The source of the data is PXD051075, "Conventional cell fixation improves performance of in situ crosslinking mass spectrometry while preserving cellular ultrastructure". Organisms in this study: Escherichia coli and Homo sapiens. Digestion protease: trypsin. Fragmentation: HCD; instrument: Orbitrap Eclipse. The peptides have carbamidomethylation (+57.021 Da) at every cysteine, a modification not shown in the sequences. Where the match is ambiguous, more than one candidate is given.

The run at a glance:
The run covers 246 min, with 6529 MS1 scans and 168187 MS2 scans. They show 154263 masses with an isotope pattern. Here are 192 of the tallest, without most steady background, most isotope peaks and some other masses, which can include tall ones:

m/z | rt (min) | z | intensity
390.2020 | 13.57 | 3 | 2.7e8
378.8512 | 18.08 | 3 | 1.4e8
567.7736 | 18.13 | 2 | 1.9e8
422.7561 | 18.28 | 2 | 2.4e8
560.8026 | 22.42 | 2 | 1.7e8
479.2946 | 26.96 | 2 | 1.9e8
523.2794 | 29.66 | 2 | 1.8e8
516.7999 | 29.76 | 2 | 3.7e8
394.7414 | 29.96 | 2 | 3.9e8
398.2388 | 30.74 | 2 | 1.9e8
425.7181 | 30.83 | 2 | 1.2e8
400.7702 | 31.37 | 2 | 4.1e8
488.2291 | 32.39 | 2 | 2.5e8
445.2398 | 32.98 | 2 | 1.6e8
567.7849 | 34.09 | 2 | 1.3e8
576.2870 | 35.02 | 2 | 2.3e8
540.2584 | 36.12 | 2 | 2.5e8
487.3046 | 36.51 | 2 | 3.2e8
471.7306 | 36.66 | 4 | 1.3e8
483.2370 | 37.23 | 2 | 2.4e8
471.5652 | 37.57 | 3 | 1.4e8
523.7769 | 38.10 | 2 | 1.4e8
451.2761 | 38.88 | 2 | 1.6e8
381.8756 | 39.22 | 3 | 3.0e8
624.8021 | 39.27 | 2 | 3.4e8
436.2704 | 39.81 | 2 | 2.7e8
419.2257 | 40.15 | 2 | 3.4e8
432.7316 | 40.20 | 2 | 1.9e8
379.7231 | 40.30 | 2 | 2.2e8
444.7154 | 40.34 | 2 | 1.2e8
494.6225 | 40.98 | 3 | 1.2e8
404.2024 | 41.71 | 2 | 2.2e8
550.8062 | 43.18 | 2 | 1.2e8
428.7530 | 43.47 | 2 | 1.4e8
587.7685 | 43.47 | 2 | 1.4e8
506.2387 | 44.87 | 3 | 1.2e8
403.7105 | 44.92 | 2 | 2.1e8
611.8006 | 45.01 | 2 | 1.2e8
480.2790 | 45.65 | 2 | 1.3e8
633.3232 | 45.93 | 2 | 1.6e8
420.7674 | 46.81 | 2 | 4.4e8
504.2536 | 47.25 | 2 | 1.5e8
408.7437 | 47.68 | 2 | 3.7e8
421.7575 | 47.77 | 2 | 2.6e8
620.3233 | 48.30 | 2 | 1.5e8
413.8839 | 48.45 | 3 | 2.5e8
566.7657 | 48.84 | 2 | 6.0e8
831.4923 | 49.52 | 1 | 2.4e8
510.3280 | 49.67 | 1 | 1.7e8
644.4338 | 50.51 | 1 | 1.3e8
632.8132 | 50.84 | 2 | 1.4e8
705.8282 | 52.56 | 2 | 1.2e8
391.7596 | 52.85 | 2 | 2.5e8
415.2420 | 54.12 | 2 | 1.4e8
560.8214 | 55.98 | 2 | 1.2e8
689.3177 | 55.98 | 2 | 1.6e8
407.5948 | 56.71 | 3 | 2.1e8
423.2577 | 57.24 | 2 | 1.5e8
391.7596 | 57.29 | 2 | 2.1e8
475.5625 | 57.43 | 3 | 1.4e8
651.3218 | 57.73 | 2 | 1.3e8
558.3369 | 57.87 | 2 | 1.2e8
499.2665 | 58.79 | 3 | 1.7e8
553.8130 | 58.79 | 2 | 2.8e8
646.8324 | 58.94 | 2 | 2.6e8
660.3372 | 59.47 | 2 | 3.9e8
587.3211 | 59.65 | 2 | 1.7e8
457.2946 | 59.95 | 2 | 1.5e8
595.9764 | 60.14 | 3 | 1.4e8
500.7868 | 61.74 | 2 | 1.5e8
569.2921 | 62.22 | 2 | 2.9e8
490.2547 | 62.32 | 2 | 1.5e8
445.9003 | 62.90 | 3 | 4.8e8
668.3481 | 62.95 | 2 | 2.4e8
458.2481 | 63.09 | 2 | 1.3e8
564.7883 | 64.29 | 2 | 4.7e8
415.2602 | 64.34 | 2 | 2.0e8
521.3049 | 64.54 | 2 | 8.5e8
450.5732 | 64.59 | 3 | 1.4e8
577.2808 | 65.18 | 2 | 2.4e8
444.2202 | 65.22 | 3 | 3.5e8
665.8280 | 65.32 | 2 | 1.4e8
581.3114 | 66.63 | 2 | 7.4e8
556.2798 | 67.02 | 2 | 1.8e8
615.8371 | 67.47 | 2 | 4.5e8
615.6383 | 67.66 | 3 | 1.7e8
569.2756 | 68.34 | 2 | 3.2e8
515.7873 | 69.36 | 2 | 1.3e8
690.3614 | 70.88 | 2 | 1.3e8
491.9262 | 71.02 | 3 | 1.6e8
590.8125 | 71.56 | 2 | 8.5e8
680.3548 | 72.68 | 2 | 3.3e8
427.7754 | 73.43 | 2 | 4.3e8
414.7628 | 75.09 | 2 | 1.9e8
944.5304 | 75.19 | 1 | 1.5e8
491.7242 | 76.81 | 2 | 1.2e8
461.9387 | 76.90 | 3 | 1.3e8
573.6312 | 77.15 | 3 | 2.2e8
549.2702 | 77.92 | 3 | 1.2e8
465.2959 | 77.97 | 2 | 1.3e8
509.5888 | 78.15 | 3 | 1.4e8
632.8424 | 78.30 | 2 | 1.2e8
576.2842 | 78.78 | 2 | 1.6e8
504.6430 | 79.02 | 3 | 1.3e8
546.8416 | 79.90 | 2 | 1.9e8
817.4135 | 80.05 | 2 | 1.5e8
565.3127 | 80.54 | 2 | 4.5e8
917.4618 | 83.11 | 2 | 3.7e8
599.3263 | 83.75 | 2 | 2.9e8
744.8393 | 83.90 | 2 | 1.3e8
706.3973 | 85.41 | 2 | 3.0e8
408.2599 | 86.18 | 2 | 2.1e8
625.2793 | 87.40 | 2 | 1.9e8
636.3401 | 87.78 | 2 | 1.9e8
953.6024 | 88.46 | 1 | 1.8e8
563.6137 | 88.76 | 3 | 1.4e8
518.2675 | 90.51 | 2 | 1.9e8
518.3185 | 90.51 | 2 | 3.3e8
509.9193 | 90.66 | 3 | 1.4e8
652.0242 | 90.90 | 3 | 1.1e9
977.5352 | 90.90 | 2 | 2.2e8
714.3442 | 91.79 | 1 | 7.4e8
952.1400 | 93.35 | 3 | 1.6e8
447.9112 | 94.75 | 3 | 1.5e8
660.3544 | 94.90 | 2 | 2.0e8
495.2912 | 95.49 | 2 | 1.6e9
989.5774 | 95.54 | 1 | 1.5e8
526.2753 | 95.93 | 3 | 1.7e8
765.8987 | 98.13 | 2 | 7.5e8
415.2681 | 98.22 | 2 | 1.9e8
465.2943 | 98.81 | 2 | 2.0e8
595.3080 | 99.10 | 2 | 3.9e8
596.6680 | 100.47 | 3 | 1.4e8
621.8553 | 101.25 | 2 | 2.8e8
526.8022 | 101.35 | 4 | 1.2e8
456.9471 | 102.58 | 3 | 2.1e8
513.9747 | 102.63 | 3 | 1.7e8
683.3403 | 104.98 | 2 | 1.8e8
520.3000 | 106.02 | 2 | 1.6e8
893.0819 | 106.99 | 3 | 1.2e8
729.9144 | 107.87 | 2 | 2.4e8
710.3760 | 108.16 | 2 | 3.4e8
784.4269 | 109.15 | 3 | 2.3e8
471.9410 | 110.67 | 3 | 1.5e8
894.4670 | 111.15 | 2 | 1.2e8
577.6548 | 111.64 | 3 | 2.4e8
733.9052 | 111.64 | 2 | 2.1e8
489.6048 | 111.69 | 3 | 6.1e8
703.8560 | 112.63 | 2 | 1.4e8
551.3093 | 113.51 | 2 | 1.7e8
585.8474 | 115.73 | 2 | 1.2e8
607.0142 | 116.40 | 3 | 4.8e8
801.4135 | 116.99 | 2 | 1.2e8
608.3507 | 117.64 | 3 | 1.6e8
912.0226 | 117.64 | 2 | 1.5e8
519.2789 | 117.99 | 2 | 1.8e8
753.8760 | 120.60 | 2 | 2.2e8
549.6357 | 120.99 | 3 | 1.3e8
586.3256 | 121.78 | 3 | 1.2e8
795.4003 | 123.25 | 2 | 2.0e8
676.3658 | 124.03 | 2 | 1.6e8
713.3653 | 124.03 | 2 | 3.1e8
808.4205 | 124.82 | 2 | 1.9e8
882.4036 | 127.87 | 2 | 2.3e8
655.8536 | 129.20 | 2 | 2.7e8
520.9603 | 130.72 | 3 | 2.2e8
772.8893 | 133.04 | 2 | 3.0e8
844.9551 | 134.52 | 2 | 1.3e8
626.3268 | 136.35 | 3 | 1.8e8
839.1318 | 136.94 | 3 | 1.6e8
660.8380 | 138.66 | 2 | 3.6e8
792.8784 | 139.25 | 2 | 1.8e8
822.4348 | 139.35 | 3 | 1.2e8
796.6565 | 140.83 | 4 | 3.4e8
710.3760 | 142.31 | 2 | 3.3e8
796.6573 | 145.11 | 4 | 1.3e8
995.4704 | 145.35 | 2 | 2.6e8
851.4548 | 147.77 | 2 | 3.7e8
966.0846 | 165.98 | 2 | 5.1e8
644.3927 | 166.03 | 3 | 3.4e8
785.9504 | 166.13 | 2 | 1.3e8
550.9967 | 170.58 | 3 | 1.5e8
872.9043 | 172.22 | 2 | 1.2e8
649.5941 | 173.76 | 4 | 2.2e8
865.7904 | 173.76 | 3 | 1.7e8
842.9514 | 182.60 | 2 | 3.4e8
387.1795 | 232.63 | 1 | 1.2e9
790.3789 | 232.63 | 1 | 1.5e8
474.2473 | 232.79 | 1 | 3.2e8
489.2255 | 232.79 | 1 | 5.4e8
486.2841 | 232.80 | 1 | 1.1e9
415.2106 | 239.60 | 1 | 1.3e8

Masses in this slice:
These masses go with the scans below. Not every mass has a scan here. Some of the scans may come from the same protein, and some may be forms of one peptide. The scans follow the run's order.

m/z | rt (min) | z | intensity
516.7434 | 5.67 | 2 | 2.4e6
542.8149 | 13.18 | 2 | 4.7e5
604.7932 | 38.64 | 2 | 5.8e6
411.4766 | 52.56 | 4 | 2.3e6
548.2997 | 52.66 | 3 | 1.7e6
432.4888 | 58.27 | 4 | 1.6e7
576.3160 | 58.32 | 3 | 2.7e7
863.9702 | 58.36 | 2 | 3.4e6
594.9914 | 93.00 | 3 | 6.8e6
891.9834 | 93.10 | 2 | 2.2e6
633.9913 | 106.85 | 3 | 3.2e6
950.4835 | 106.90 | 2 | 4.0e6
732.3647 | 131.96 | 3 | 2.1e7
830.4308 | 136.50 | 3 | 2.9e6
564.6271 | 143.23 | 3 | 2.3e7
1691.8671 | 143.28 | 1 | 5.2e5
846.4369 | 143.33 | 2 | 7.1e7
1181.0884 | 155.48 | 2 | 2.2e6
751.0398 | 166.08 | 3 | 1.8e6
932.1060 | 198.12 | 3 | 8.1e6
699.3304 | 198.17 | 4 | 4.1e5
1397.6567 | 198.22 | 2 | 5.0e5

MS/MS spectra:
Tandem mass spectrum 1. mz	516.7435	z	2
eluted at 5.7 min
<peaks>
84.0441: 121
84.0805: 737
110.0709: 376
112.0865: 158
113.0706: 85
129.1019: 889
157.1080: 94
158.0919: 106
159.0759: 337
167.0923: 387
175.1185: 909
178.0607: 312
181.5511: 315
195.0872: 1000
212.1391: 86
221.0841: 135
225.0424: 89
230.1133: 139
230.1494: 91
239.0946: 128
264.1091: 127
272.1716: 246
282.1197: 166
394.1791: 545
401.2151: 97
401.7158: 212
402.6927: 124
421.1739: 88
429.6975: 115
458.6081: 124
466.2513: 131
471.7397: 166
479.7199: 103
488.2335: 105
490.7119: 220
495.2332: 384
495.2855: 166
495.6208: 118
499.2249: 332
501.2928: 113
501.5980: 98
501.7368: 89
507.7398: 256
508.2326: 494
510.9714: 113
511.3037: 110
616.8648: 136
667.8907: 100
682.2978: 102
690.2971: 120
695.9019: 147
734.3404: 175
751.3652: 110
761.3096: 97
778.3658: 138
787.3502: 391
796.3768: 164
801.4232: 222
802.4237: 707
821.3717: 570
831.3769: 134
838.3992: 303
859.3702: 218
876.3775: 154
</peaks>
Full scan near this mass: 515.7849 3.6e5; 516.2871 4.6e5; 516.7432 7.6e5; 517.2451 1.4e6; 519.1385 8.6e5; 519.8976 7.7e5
Peaks accounted for:
m/z 175.1185: y1 +R
m/z 272.1716: y2 +P
m/z 751.3652: y5 +CYR
m/z 838.3992: y6 +S
m/z 488.2335: y7^2 +H
m/z 195.0872: b2 +GH
m/z 282.1197: b3 +S
m/z 761.3096: b6 +CYR
m/z 157.1080: y1-H2O
m/z 158.0919: y1-NH3
m/z 734.3404: y5-NH3
m/z 821.3717: y6-NH3
m/z 479.7199: y7-NH3^2
m/z 264.1091: b3-H2O
m/z 421.1739: b7-NH3^2
m/z 167.0923: a2
m/z 507.7398: parent-H2O^2
m/z 508.2326: parent-NH3^2
m/z 110.0709: imm H
m/z 112.0865: imm R-NH3
First choice: GHSCYRPR
Est. probability: 99%
Protein: Small ribosomal subunit protein eS6 (RPS6, P62753)

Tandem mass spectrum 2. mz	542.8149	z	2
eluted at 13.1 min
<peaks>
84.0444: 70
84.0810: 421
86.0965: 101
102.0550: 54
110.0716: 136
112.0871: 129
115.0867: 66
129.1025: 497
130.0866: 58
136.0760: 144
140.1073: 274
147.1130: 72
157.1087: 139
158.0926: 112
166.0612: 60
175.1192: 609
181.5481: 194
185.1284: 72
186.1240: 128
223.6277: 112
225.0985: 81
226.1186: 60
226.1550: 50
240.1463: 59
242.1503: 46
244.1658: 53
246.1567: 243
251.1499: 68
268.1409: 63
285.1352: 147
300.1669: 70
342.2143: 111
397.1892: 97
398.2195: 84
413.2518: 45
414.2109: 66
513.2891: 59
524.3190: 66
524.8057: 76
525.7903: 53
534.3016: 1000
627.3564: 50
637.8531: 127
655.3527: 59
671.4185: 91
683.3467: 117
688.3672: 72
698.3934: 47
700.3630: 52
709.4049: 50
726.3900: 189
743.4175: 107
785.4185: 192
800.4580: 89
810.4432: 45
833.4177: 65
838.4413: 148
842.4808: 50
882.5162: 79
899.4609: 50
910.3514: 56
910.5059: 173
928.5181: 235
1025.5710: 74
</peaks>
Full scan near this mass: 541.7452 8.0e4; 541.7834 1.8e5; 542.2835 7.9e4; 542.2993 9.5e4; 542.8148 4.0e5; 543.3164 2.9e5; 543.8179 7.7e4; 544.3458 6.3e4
Peaks accounted for:
m/z 175.1192: y1 +R
m/z 671.4185: y5
m/z 800.4580: y6 +E
m/z 928.5181: y7 +Q
m/z 414.2109: b3 +RQE
m/z 655.3527: b5 +QI
m/z 726.3900: b6 +A
m/z 910.5059: b7 +K(prop)
m/z 157.1087: y1-H2O
m/z 158.0926: y1-NH3
m/z 342.2143: y2-NH3
m/z 413.2518: y3-NH3
m/z 268.1409: b2-NH3
m/z 397.1892: b3-NH3
m/z 627.3564: a5
m/z 698.3934: a6
m/z 882.5162: a7
m/z 534.3016: parent-NH3^2
m/z 84.0444: imm E-H2O
m/z 86.0965: imm L/I
m/z 102.0550: imm E
m/z 112.0871: imm R-NH3
First choice: RQEQIAK(prop)R
Est. probability: 90%
Protein: Small ribosomal subunit protein eS6 (RPS6, P62753)

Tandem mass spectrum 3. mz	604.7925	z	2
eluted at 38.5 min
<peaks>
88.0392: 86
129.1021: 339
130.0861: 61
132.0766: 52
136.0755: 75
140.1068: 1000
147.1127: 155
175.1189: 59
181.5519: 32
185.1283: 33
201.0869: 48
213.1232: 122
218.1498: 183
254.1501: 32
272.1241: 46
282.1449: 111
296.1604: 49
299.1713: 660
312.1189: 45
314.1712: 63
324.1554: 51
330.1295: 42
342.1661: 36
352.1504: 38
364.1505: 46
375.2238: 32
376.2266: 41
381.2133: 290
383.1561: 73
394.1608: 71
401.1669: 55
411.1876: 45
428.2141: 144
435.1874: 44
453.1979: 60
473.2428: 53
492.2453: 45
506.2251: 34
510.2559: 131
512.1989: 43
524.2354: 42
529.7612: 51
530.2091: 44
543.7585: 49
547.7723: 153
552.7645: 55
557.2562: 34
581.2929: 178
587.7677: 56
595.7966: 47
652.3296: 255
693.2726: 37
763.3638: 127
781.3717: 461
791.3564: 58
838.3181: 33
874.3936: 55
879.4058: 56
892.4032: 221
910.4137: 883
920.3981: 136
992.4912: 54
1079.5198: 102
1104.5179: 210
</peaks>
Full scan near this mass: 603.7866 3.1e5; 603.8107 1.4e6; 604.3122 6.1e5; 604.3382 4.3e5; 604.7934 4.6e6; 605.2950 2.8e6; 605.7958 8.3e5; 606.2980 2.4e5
Peaks accounted for:
m/z 147.1127: y1 +K
m/z 218.1498: y2 +A
m/z 381.2133: y3 +Y
m/z 510.2559: y4 +E
m/z 581.2929: y5 +A
m/z 652.3296: y6 +A
m/z 781.3717: y7 +E
m/z 910.4137: y8 +E
m/z 547.7723: y9^2 +K(prop)
m/z 299.1713: b2 +NK(prop)
m/z 428.2141: b3 +E
m/z 557.2562: b4 +E
m/z 129.1021: y1-H2O
m/z 130.0861: y1-NH3
m/z 492.2453: y4-H2O
m/z 763.3638: y7-H2O
m/z 892.4032: y8-H2O
m/z 282.1449: b2-NH3
m/z 411.1876: b3-NH3
m/z 201.0869: EA internal
m/z 272.1241: EAA internal
m/z 296.1604: K(prop)E-H2O internal
m/z 312.1189: EEA-H2O internal
m/z 314.1712: K(prop)E internal
m/z 330.1295: EEA internal
m/z 364.1505: AEY internal
m/z 401.1669: EEAA internal
m/z 435.1874: AAEY internal
m/z 136.0755: imm Y
First choice: NK(prop)EEAAEYAK
Est. probability: 90%
Protein: Small ribosomal subunit protein eS6 (RPS6, P62753)

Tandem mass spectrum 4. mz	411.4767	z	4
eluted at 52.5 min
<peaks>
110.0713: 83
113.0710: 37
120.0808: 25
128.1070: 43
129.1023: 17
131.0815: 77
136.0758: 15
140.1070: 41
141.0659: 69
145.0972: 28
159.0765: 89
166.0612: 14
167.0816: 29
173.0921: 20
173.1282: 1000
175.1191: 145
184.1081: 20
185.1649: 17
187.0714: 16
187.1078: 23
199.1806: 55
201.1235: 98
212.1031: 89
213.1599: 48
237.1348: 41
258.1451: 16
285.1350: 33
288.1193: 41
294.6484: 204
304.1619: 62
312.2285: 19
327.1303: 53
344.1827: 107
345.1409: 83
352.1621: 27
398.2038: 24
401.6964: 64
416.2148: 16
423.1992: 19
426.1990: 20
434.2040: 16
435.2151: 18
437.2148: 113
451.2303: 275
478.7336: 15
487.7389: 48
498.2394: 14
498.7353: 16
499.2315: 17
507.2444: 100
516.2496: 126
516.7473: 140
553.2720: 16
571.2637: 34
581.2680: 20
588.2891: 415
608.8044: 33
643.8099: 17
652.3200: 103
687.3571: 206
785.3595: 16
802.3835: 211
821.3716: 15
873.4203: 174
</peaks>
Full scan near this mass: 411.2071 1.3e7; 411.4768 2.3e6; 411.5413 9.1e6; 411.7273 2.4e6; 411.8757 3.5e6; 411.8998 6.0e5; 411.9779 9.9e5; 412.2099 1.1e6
Peaks accounted for:
m/z 175.1191: y1 +R
m/z 516.7473: y8^2
m/z 608.8044: y9^2 +K(prop)
m/z 652.3200: y10^2 +S
m/z 435.2151: y10^3
m/z 821.3716: y6-NH3
m/z 643.8099: y10-NH3^2
m/z 199.1806: a2
m/z 110.0713: imm H
m/z 136.0758: imm Y
First choice: LLLSK(prop)GHSCYRPR
Est. probability: 40%
Protein: Small ribosomal subunit protein eS6 (RPS6, P62753), if the peptide is right

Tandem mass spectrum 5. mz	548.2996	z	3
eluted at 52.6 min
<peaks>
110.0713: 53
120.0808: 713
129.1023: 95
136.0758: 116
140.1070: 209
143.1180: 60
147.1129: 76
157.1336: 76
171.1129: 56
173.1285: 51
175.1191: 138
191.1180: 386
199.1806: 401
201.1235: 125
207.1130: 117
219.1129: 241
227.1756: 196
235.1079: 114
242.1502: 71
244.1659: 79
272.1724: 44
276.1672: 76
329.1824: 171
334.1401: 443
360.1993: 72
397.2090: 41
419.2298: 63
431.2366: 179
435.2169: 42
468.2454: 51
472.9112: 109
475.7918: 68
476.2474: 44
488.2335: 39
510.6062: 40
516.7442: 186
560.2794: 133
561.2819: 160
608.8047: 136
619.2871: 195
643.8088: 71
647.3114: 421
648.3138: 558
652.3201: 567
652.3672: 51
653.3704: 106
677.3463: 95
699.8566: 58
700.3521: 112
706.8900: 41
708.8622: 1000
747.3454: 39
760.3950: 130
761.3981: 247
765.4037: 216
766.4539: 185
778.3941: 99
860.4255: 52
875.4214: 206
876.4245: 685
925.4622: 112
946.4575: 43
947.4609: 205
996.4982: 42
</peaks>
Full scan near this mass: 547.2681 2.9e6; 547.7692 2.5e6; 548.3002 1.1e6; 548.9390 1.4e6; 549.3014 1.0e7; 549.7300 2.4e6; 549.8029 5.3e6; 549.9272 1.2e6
Relative to scan 1, this peptide measures about 610.40 Da heavier. The peaks in common include that scan's y1, y2 and y7^2.
Peaks accounted for:
m/z 175.1191: y1 +R
m/z 272.1724: y2 +P
m/z 488.2335: y7^2
m/z 516.7442: y8^2 +G
m/z 608.8047: y9^2 +K(prop)
m/z 652.3201: y10^2 +S
m/z 435.2169: y10^3
m/z 708.8622: y11^2 +L
m/z 472.9112: y11^3
m/z 765.4037: y12^2 +L
m/z 510.6062: y12^3
m/z 227.1756: b2 +LL
m/z 643.8088: y10-NH3^2
m/z 699.8566: y11-H2O^2
m/z 700.3521: y11-NH3^2
m/z 199.1806: a2
m/z 329.1824: SK(prop)G internal
m/z 110.0713: imm H
m/z 136.0758: imm Y
First choice: LLLSK(prop)GHSCYRPR
Est. probability: 90%
Protein: Small ribosomal subunit protein eS6 (RPS6, P62753)

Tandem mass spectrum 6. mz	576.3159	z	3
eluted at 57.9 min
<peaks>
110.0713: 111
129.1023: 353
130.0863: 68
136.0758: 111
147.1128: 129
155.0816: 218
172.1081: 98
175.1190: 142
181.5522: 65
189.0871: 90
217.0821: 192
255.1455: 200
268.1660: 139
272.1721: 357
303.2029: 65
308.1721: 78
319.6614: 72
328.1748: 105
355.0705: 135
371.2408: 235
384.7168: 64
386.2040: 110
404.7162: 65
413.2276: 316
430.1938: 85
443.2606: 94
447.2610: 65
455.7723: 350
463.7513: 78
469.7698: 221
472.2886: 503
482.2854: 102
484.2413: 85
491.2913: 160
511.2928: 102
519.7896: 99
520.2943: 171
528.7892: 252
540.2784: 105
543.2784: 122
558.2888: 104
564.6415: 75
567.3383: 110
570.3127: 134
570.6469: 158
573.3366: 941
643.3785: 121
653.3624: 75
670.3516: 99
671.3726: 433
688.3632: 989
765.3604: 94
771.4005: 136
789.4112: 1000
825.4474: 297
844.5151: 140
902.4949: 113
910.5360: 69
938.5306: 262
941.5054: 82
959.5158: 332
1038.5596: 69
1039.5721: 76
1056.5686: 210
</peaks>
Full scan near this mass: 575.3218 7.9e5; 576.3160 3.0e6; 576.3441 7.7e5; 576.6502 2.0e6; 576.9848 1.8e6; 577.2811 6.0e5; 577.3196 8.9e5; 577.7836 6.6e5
Peaks accounted for:
m/z 175.1190: y1 +R
m/z 272.1721: y2 +P
m/z 371.2408: y3 +V
m/z 472.2886: y4 +T
m/z 573.3366: y5 +T
m/z 688.3632: y6 +D
m/z 789.4112: y7 +T
m/z 902.4949: y8 +L
m/z 959.5158: y9 +G
m/z 1056.5686: y10 +P
m/z 528.7892: y10^2
m/z 443.2606: b4
m/z 558.2888: b5 +D
m/z 671.3726: b6 +I
m/z 384.7168: b7^2 +P
m/z 825.4474: b8 +G
m/z 413.2276: b8^2
m/z 938.5306: b9 +L
m/z 469.7698: b9^2
m/z 1039.5721: b10 +T
m/z 520.2943: b10^2
m/z 255.1455: y2-NH3
m/z 670.3516: y6-H2O
m/z 386.2040: y7-H2O^2
m/z 941.5054: y9-H2O
m/z 1038.5596: y10-H2O
m/z 540.2784: b5-H2O
m/z 653.3624: b6-H2O
m/z 404.7162: b8-NH3^2
m/z 511.2928: b10-H2O^2
m/z 643.3785: a6
m/z 910.5360: a9
m/z 570.3127: parent-H2O^3
m/z 570.6469: parent-NH3^3
m/z 155.0816: PG internal
m/z 189.0871: TD-CO internal
m/z 217.0821: TD internal
m/z 268.1660: IPG internal
m/z 430.1938: GEKD internal
m/z 484.2413: PGLTD internal
First choice: KGEKDIPGLTDTTVPR
Est. probability: 99%
Protein: Small ribosomal subunit protein eS6 (RPS6, P62753)

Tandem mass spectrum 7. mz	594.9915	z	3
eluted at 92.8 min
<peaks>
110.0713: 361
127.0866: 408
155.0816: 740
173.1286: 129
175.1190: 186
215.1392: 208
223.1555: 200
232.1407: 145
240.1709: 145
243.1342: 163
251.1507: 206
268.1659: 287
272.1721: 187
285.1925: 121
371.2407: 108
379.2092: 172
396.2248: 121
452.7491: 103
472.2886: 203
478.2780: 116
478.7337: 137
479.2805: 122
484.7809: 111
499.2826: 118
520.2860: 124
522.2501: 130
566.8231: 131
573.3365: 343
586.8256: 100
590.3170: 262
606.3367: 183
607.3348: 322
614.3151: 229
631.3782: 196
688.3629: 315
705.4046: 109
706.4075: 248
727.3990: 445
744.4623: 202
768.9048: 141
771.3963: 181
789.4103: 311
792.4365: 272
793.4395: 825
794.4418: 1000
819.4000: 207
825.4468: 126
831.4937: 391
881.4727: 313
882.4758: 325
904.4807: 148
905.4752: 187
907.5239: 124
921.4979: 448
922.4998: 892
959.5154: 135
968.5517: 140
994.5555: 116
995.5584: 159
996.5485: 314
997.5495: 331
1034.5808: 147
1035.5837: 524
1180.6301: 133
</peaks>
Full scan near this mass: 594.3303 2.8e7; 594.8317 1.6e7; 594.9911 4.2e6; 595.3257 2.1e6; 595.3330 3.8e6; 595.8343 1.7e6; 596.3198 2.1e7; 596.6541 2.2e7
Against scan 6, this peptide measures about 56.03 Da heavier. The peaks in common include scan 6's y1, y2, y3, y4, y5, y6, y7 and y9. Shifted by that mass: scan 6's b4 to 499.2826, b5 to 614.3151, b6 to 727.3990, b8 to 881.4727, b9 to 994.5555.
Peaks accounted for:
m/z 175.1190: y1 +R
m/z 272.1721: y2 +P
m/z 371.2407: y3 +V
m/z 472.2886: y4 +T
m/z 573.3365: y5 +T
m/z 688.3629: y6 +D
m/z 789.4103: y7 +T
m/z 959.5154: y9 +GL
m/z 499.2826: b4
m/z 614.3151: b5 +D
m/z 727.3990: b6 +I
m/z 881.4727: b8 +PG
m/z 994.5555: b9 +L
m/z 771.3963: y7-H2O
m/z 882.4758: b8 13C
First choice: K(prop)GEKDIPGLTDTTVPR
Est. probability: 70%
Runners-up: KGEK(prop)DIPGLTDTTVPR - 20%
The site of the modification is ambiguous.
Protein: Small ribosomal subunit protein eS6 (RPS6, P62753)

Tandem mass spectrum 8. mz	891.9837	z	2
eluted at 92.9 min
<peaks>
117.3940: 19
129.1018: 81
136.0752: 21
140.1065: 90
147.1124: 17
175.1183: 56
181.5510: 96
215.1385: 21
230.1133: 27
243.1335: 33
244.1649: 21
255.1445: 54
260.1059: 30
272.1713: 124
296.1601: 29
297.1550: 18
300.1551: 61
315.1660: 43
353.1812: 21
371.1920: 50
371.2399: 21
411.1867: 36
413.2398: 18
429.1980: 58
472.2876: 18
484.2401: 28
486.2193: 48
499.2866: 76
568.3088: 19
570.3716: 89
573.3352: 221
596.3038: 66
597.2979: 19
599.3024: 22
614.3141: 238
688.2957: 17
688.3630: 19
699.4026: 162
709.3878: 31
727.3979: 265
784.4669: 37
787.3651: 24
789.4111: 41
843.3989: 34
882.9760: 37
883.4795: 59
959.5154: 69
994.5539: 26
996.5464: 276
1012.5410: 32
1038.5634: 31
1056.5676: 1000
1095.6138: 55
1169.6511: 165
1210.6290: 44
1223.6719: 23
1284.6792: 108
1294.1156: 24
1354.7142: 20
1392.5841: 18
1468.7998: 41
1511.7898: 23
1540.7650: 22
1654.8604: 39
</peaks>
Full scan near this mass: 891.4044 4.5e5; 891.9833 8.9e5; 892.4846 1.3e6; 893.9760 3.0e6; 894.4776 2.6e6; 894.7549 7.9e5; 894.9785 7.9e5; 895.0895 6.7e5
Against scan 6, this peptide measures about 56.03 Da heavier. The peaks in common include that scan's y2, y3, y4, y5, y6, y7, y9 and y10. Shifted by that mass: that scan's b4 to 499.2866, b5 to 614.3141, b6 to 727.3979, b9 to 994.5539, b10 to 1095.6138.
Peaks accounted for:
m/z 175.1183: y1 +R
m/z 272.1713: y2 +P
m/z 371.2399: y3 +V
m/z 472.2876: y4 +T
m/z 573.3352: y5 +T
m/z 688.3630: y6 +D
m/z 789.4111: y7 +T
m/z 959.5154: y9 +GL
m/z 1056.5676: y10 +P
m/z 1169.6511: y11 +I
m/z 1284.6792: y12 +D
m/z 1468.7998: y13 +K(prop)
m/z 1654.8604: y15 +GE
m/z 315.1660: b3 +KGE
m/z 499.2866: b4 +K(prop)
m/z 614.3141: b5 +D
m/z 727.3979: b6 +I
m/z 994.5539: b9 +PGL
m/z 1095.6138: b10 +T
m/z 1210.6290: b11 +D
m/z 1511.7898: b14 +TTV
m/z 255.1445: y2-NH3
m/z 1038.5634: y10-H2O
m/z 297.1550: b3-H2O
m/z 596.3038: b5-H2O
m/z 709.3878: b6-H2O
m/z 699.4026: a6
m/z 882.9760: parent-H2O^2
m/z 215.1385: LT internal
m/z 300.1551: K(prop)D internal
m/z 353.1812: GEK(prop)-H2O internal
m/z 371.1920: GEK(prop) internal
m/z 411.1867: EK(prop)D-H2O internal
m/z 413.2398: K(prop)DI internal
m/z 429.1980: EK(prop)D internal
m/z 484.2401: PGLTD internal
m/z 486.2193: GEK(prop)D internal
m/z 883.4795: parent-H2O^2 13C
First choice: KGEK(prop)DIPGLTDTTVPR
Est. probability: 90%
Protein: Small ribosomal subunit protein eS6 (RPS6, P62753)

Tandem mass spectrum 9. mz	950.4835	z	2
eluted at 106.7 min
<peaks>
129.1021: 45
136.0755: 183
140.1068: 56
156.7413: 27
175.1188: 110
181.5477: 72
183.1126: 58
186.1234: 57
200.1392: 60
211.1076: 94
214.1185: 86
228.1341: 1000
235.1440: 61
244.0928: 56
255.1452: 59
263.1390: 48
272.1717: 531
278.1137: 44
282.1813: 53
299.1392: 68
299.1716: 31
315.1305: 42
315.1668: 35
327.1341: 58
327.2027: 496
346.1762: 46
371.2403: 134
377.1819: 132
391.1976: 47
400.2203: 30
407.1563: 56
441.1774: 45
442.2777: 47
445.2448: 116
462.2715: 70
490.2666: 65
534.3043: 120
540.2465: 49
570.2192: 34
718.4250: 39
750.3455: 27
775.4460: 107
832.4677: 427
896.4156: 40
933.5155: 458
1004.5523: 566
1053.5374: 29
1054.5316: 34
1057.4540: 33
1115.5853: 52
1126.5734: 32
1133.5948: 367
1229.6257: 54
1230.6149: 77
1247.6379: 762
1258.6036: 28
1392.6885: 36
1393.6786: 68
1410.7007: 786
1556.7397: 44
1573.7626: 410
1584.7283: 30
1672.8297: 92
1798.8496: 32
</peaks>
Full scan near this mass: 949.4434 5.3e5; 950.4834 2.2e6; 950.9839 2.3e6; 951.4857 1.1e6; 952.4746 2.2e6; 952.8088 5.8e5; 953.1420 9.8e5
Peaks accounted for:
m/z 175.1188: y1 +R
m/z 272.1717: y2 +P
m/z 371.2403: y3 +V
m/z 534.3043: y4 +Y
m/z 718.4250: y5 +K(prop)
m/z 775.4460: y6 +G
m/z 832.4677: y7 +G
m/z 933.5155: y8 +T
m/z 1004.5523: y9 +A
m/z 1133.5948: y10 +E
m/z 1247.6379: y11 +N
m/z 1410.7007: y12 +Y
m/z 1573.7626: y13 +Y
m/z 1672.8297: y14 +V
m/z 228.1341: b2 +IN
m/z 327.2027: b3 +V
m/z 490.2666: b4 +Y
m/z 896.4156: b7 +YNE
m/z 255.1452: y2-NH3
m/z 1115.5853: y10-H2O
m/z 1229.6257: y11-H2O
m/z 1230.6149: y11-NH3
m/z 1392.6885: y12-H2O
m/z 1393.6786: y12-NH3
m/z 1556.7397: y13-NH3
m/z 211.1076: b2-NH3
m/z 750.3455: b6-NH3
m/z 200.1392: a2
m/z 462.2715: a4
m/z 186.1234: NV-CO internal
m/z 214.1185: NV internal
m/z 235.1440: VY-CO internal
m/z 244.0928: NE internal
m/z 263.1390: VY internal
m/z 278.1137: YN internal
m/z 299.1392: YY-CO internal
m/z 299.1716: GGK(prop) internal
m/z 315.1305: NEA internal
m/z 327.1341: YY internal
m/z 377.1819: NVY internal
m/z 400.2203: TGGK(prop) internal
m/z 407.1563: YNE internal
m/z 441.1774: YYN internal
m/z 540.2465: NVYY internal
m/z 570.2192: YYNE internal
m/z 136.0755: imm Y
First choice: INVYYNEATGGK(prop)YVPR
Est. probability: 90%
Protein: Tubulin beta-4B chain (TUBB4B, P68371)

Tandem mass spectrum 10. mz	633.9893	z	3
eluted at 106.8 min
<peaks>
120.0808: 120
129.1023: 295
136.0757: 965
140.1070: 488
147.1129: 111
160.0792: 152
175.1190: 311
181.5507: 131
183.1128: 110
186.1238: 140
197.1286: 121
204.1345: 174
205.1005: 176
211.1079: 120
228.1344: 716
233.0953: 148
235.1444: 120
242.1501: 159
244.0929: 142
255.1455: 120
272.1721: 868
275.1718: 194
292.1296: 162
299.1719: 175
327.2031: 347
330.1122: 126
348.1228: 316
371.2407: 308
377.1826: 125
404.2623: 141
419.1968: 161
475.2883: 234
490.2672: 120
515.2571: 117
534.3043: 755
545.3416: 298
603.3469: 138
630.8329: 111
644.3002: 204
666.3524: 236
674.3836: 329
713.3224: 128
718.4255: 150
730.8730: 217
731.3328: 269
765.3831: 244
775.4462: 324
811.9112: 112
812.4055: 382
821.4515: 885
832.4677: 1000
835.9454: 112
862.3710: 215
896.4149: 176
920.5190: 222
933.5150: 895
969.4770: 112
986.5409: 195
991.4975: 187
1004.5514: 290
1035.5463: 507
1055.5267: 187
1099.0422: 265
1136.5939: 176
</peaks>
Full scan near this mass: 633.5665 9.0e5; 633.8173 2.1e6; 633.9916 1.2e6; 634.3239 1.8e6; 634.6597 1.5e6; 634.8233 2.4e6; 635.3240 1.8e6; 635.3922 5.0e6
Same neutral mass as scan 9, at another charge and at about the same time. Shared peaks include that scan's y2, y3, y4, y5, y6, y7, y8 and y9.
Peaks accounted for:
m/z 175.1190: y1 +R
m/z 272.1721: y2 +P
m/z 371.2407: y3 +V
m/z 186.1238: y3^2
m/z 534.3043: y4 +Y
m/z 718.4255: y5 +K(prop)
m/z 775.4462: y6 +G
m/z 832.4677: y7 +G
m/z 933.5150: y8 +T
m/z 1004.5514: y9 +A
m/z 228.1344: b2 +IN
m/z 327.2031: b3 +V
m/z 490.2672: b4 +Y
m/z 896.4149: b7 +YNE
m/z 255.1455: y2-NH3
m/z 986.5409: y9-H2O
m/z 211.1079: b2-NH3
m/z 197.1286: VP internal
m/z 242.1501: GK(prop) internal
m/z 244.0929: NE internal
m/z 299.1719: GGK(prop) internal
m/z 377.1826: NVY internal
m/z 136.0757: imm Y
First choice: INVYYNEATGGK(prop)YVPR
Est. probability: 90%
Protein: Tubulin beta-4B chain (TUBB4B, P68371)

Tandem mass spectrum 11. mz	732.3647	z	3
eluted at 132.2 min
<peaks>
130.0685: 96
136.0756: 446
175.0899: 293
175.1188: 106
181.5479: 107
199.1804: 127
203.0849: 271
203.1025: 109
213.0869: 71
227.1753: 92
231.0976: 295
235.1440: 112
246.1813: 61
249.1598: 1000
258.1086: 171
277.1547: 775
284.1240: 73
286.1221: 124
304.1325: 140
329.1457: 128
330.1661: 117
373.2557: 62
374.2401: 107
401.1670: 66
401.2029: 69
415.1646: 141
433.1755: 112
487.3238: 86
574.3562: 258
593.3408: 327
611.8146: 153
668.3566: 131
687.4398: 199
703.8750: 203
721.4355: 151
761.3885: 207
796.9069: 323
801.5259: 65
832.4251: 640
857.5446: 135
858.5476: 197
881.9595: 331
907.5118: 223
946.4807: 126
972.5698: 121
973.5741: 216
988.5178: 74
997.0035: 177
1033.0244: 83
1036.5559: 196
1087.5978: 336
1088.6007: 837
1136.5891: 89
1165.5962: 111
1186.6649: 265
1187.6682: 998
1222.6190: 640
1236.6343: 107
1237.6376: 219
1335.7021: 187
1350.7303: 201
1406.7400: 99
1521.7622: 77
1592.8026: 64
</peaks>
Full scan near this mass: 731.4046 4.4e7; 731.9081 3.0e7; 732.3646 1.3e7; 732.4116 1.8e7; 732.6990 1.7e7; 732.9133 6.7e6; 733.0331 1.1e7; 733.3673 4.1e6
Peaks accounted for:
m/z 175.1188: y1 +R
m/z 373.2557: y3 +VV
m/z 593.3408: y5 +GY
m/z 721.4355: y6 +K
m/z 907.5118: y7 +W
m/z 1036.5559: y8 +E
m/z 1165.5962: y9 +E
m/z 1222.6190: y10 +G
m/z 611.8146: y10^2
m/z 1335.7021: y11 +L
m/z 668.3566: y11^2
m/z 1406.7400: y12 +A
m/z 703.8750: y12^2
m/z 1521.7622: y13 +D
m/z 761.3885: y13^2
m/z 1592.8026: y14 +A
m/z 796.9069: y14^2
m/z 832.4251: y15^2 +A
m/z 881.9595: y16^2 +V
m/z 946.4807: y17^2 +E
m/z 997.0035: y18^2 +T
m/z 203.0849: b2 +MA
m/z 304.1325: b3 +T
m/z 433.1755: b4 +E
m/z 286.1221: b3-H2O
m/z 415.1646: b4-H2O
m/z 175.0899: a2
m/z 203.1025: TE-CO internal
m/z 213.0869: TE-H2O internal
m/z 231.0976: TE internal
m/z 258.1086: AAD internal
m/z 329.1457: AADA internal
m/z 330.1661: TEV internal
m/z 401.2029: ATEV internal
m/z 136.0756: imm Y
First choice: MATEVAADALGEEWKGYVVR
Est. probability: 99%
Protein: Small ribosomal subunit protein eS6 (RPS6, P62753)

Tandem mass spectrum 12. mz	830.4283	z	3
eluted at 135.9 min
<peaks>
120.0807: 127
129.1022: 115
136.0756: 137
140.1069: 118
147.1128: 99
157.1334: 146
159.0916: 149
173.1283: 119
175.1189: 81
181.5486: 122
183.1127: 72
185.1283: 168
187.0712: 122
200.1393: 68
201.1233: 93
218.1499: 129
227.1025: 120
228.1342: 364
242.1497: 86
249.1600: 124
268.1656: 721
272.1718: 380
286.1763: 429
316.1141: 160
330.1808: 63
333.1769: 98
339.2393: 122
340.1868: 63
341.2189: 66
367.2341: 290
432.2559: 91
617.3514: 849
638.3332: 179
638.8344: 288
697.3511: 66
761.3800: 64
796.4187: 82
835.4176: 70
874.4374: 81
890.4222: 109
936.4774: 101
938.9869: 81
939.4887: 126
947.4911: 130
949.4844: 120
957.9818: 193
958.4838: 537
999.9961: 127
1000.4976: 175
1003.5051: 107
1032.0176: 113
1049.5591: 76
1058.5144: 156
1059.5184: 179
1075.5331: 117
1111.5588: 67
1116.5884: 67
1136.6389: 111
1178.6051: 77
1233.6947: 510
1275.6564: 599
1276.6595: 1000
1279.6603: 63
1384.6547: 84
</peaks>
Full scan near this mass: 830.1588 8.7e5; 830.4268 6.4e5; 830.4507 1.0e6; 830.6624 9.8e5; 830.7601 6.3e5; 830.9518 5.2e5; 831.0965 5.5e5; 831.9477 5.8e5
Peaks accounted for:
m/z 147.1128: y1 +K
m/z 432.2559: y3 +ER
m/z 761.3800: y6 +VDD
m/z 890.4222: y7 +E
m/z 1003.5051: y8 +I
m/z 1116.5884: y9 +L
m/z 957.9818: y16^2
m/z 228.1342: b2 +LN
m/z 341.2189: b3 +I
m/z 129.1022: y1-H2O
m/z 200.1393: a2
m/z 120.0807: imm F
First choice: LNISFPATGCQK(prop)LIEVDDERK
Est. probability: 30%
Protein: Small ribosomal subunit protein eS6 (RPS6, P62753), if the peptide is right

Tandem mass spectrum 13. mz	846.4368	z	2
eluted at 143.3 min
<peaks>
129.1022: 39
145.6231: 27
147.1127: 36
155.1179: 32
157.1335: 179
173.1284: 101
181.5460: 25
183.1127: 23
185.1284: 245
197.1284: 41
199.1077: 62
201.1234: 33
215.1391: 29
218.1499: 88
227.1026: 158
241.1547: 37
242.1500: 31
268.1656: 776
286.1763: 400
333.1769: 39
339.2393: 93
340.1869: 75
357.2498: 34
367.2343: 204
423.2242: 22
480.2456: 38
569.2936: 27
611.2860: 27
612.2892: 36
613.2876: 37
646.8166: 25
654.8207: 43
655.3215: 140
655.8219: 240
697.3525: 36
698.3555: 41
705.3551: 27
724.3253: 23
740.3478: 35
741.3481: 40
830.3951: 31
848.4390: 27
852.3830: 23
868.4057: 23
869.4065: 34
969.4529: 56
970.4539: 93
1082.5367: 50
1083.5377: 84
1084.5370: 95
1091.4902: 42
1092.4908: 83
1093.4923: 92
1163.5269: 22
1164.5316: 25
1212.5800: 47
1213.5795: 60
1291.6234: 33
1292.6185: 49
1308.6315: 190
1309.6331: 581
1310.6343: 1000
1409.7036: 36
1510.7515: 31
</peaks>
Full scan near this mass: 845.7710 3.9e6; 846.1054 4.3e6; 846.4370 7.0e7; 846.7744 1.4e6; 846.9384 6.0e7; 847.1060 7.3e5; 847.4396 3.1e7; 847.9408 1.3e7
Peaks accounted for:
m/z 147.1127: y1 +K
m/z 218.1499: y2 +A
m/z 333.1769: y3 +D
m/z 480.2456: y4 +F
m/z 611.2860: y5 +M
m/z 185.1284: b2 +AL
m/z 286.1763: b3 +T
m/z 129.1022: y1-H2O
m/z 201.1234: y2-NH3
m/z 268.1656: b3-H2O
m/z 367.2343: b4-H2O
m/z 157.1335: a2
m/z 340.1869: PEL internal
m/z 569.2936: PELTQ internal
m/z 697.3525: PELTQQ internal
First choice: ALTVPELTQQMFDAK
Est. probability: 99%
Protein: Tubulin beta-4B chain (TUBB4B, P68371) (or a close relative)

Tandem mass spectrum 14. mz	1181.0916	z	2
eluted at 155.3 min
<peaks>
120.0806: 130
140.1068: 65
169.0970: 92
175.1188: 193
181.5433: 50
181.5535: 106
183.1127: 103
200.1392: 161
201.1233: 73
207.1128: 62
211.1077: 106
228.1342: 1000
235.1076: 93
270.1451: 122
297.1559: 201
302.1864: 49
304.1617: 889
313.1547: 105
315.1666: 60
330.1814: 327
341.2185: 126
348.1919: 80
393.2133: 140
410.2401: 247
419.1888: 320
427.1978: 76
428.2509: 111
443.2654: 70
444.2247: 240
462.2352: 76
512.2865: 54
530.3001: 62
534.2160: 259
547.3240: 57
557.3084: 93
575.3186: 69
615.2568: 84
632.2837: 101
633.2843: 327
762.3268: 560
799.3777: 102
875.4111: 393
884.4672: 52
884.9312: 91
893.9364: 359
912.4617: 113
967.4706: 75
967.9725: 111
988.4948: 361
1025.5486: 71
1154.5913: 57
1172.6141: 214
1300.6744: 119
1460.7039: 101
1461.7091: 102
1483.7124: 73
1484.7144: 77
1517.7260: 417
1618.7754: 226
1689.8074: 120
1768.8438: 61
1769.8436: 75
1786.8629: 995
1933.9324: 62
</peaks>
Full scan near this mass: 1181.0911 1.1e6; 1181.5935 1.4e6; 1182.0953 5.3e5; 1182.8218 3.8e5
Peaks accounted for:
m/z 175.1188: y1 +R
m/z 304.1617: y2 +E
m/z 419.1888: y3 +D
m/z 534.2160: y4 +D
m/z 633.2843: y5 +V
m/z 762.3268: y6 +E
m/z 875.4111: y7 +I
m/z 988.4948: y8 +L
m/z 1172.6141: y9 +K(prop)
m/z 1300.6744: y10 +Q
m/z 1460.7039: y11 +C
m/z 1517.7260: y12 +G
m/z 1618.7754: y13 +T
m/z 1689.8074: y14 +A
m/z 1786.8629: y15 +P
m/z 893.9364: y15^2
m/z 1933.9324: y16 +F
m/z 967.4706: y16^2
m/z 228.1342: b2 +LN
m/z 341.2185: b3 +I
m/z 428.2509: b4 +S
m/z 575.3186: b5 +F
m/z 1768.8438: y15-H2O
m/z 1769.8436: y15-NH3
m/z 884.9312: y15-H2O^2
m/z 211.1077: b2-NH3
m/z 410.2401: b4-H2O
m/z 557.3084: b5-H2O
m/z 200.1392: a2
m/z 547.3240: a5
m/z 169.0970: PA internal
m/z 183.1127: IS-H2O internal
m/z 201.1233: IS internal
m/z 207.1128: SF-CO internal
m/z 235.1076: SF internal
m/z 270.1451: PAT internal
m/z 297.1559: NIS-H2O internal
m/z 315.1666: NIS internal
m/z 330.1814: ISF-H2O internal
m/z 348.1919: ISF internal
m/z 462.2352: NISF internal
m/z 615.2568: PATGCQ internal
m/z 120.0806: imm F
m/z 967.9725: y16^2 13C
m/z 1461.7091: y11 13C
First choice: LNISFPATGCQK(prop)LIEVDDER
Est. probability: 90%
Protein: Small ribosomal subunit protein eS6 (RPS6, P62753)

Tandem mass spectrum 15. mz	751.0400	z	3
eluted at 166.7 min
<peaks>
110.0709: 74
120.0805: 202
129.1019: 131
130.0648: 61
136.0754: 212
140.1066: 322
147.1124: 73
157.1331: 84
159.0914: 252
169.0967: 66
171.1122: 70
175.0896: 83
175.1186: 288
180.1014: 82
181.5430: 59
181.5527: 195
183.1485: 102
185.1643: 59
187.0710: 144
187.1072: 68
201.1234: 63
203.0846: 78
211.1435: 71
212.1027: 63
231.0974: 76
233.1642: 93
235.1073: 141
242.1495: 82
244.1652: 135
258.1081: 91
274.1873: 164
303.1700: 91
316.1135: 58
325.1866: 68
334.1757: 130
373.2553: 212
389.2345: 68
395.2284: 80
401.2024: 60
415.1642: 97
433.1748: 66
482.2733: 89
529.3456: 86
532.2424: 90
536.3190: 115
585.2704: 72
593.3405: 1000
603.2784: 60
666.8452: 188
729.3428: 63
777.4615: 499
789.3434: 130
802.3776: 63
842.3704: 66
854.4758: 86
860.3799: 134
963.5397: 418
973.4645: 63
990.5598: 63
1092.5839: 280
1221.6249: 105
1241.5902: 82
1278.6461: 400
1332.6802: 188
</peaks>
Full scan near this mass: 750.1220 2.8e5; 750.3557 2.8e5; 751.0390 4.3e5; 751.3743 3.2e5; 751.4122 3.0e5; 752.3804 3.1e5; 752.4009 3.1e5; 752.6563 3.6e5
Relative to scan 11, this peptide measures about 56.03 Da heavier. Recurring here: that scan's b2, b4, y1, y3 and y5. Moved by the same mass: that scan's y6 to 777.4615, y7 to 963.5397, y8 to 1092.5839, y9 to 1221.6249, y10 to 1278.6461.
Peaks accounted for:
m/z 175.1186: y1 +R
m/z 274.1873: y2 +V
m/z 373.2553: y3 +V
m/z 536.3190: y4 +Y
m/z 593.3405: y5 +G
m/z 777.4615: y6 +K(prop)
m/z 389.2345: y6^2
m/z 963.5397: y7 +W
m/z 482.2733: y7^2
m/z 1092.5839: y8 +E
m/z 1221.6249: y9 +E
m/z 1278.6461: y10 +G
m/z 203.0846: b2 +MA
m/z 433.1748: b4 +TE
m/z 532.2424: b5 +V
m/z 603.2784: b6 +A
m/z 789.3434: b8 +AD
m/z 860.3799: b9 +A
m/z 973.4645: b10 +L
m/z 415.1642: b4-H2O
m/z 585.2704: b6-H2O
m/z 842.3704: b9-H2O
m/z 175.0896: a2
m/z 171.1122: VA internal
m/z 187.0710: AD internal
m/z 231.0974: TE internal
m/z 242.1495: K(prop)G internal
m/z 258.1081: AAD internal
m/z 316.1135: GEE internal
m/z 401.2024: ATEV internal
m/z 136.0754: imm Y
m/z 159.0914: imm W
First choice: MATEVAADALGEEWK(prop)GYVVR
Est. probability: 90%
Protein: Small ribosomal subunit protein eS6 (RPS6, P62753)

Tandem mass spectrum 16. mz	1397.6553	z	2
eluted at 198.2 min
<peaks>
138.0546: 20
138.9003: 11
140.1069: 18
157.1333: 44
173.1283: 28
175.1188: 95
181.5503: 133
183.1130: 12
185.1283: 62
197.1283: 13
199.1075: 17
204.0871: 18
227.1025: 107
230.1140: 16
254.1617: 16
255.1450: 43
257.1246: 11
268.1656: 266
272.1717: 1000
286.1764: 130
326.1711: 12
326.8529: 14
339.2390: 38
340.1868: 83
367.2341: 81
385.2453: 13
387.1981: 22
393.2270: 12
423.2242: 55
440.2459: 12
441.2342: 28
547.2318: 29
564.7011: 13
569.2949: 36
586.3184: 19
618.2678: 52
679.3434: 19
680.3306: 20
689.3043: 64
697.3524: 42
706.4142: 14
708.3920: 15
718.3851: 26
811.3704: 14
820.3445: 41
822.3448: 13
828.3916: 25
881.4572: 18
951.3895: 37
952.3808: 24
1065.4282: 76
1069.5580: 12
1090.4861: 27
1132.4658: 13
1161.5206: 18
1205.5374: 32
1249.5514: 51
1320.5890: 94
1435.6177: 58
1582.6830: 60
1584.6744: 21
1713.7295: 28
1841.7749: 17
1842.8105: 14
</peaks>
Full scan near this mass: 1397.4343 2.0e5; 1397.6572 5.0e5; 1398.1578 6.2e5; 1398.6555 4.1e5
Compared with scan 13, this peptide measures about 1102.44 Da heavier. Shared peaks include scan 13's b2 and b3. Shifted by that mass: scan 13's y1 to 1249.5514 (y10 here), y2 to 1320.5890 (y11 here), y3 to 1435.6177 (y12 here), y4 to 1582.6830 (y13 here), y5 to 1713.7295 (y14 here).
Peaks accounted for:
m/z 175.1188: y1 +R
m/z 272.1717: y2 +P
m/z 387.1981: y3 +D
m/z 547.2318: y4 +C
m/z 618.2678: y5 +A
m/z 689.3043: y6 +A
m/z 820.3445: y7 +M
m/z 951.3895: y8 +M
m/z 1065.4282: y9 +N
m/z 1249.5514: y10 +K(prop)
m/z 1320.5890: y11 +A
m/z 1435.6177: y12 +D
m/z 1582.6830: y13 +F
m/z 1713.7295: y14 +M
m/z 1841.7749: y15 +Q
m/z 1205.5374: y20^2
m/z 185.1283: b2 +AL
m/z 286.1764: b3 +T
m/z 385.2453: b4 +V
m/z 254.1617: y2-H2O
m/z 255.1450: y2-NH3
m/z 268.1656: b3-H2O
m/z 367.2341: b4-H2O
m/z 706.4142: b7-H2O
m/z 157.1333: a2
m/z 197.1283: VP internal
m/z 199.1075: PE-CO internal
m/z 227.1025: PE internal
m/z 230.1140: TQ internal
m/z 257.1246: QQ internal
m/z 326.1711: VPE internal
m/z 340.1868: PEL internal
m/z 441.2342: PELT internal
m/z 569.2949: PELTQ internal
m/z 697.3524: PELTQQ internal
First choice: ALTVPELTQQMFDAK(prop)NMMAACDPR
Est. probability: 90%
Protein: Tubulin beta-4B chain (TUBB4B, P68371) (or a close relative)

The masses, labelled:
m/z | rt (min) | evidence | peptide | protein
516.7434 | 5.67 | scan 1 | GHSCYRPR | RPS6
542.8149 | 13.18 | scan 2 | RQEQIAK(prop)R | RPS6
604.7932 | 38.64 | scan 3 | NK(prop)EEAAEYAK | RPS6
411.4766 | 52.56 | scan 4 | LLLSK(prop)GHSCYRPR (only a guess) | RPS6, if the peptide is right
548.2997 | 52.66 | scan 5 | LLLSK(prop)GHSCYRPR | RPS6
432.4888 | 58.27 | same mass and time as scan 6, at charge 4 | KGEKDIPGLTDTTVPR | RPS6
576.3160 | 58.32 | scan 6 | KGEKDIPGLTDTTVPR | RPS6
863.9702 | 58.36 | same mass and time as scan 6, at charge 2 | KGEKDIPGLTDTTVPR | RPS6
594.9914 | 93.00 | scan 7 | K(prop)GEKDIPGLTDTTVPR (site uncertain) | RPS6
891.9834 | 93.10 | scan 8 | KGEK(prop)DIPGLTDTTVPR | RPS6
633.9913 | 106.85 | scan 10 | INVYYNEATGGK(prop)YVPR | TUBB4B
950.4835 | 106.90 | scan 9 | INVYYNEATGGK(prop)YVPR | TUBB4B
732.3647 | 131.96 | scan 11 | MATEVAADALGEEWKGYVVR | RPS6
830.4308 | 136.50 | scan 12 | LNISFPATGCQK(prop)LIEVDDERK (only a guess) | RPS6, if the peptide is right
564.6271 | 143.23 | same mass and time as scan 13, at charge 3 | ALTVPELTQQMFDAK | TUBB4B (or a close relative)
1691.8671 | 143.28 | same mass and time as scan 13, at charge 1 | ALTVPELTQQMFDAK | TUBB4B (or a close relative)
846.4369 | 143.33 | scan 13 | ALTVPELTQQMFDAK | TUBB4B (or a close relative)
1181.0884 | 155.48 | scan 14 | LNISFPATGCQK(prop)LIEVDDER | RPS6
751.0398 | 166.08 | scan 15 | MATEVAADALGEEWK(prop)GYVVR | RPS6
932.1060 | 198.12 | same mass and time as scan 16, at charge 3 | ALTVPELTQQMFDAK(prop)NMMAACDPR | TUBB4B (or a close relative)
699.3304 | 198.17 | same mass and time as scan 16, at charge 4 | ALTVPELTQQMFDAK(prop)NMMAACDPR | TUBB4B (or a close relative)
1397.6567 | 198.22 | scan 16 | ALTVPELTQQMFDAK(prop)NMMAACDPR | TUBB4B (or a close relative)

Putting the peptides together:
- Scans 1, 2, 3, 5, 6, 7, 8, 11, 14 and 15: 7 peptides of Small ribosomal subunit protein eS6 (RPS6, P62753). These scans cover residues 3-22, 32-51, 75-87, 116-131, 202-211 and 224-231 of its 249 residues. Scans 4 and 12 may belong here too.
- Scans 9, 10, 13 and 16: 3 peptides of Tubulin beta-4B chain (TUBB4B, P68371). These scans cover residues 47-62 and 283-306 of its 445 residues. 2 of the peptides could also come from a close relative.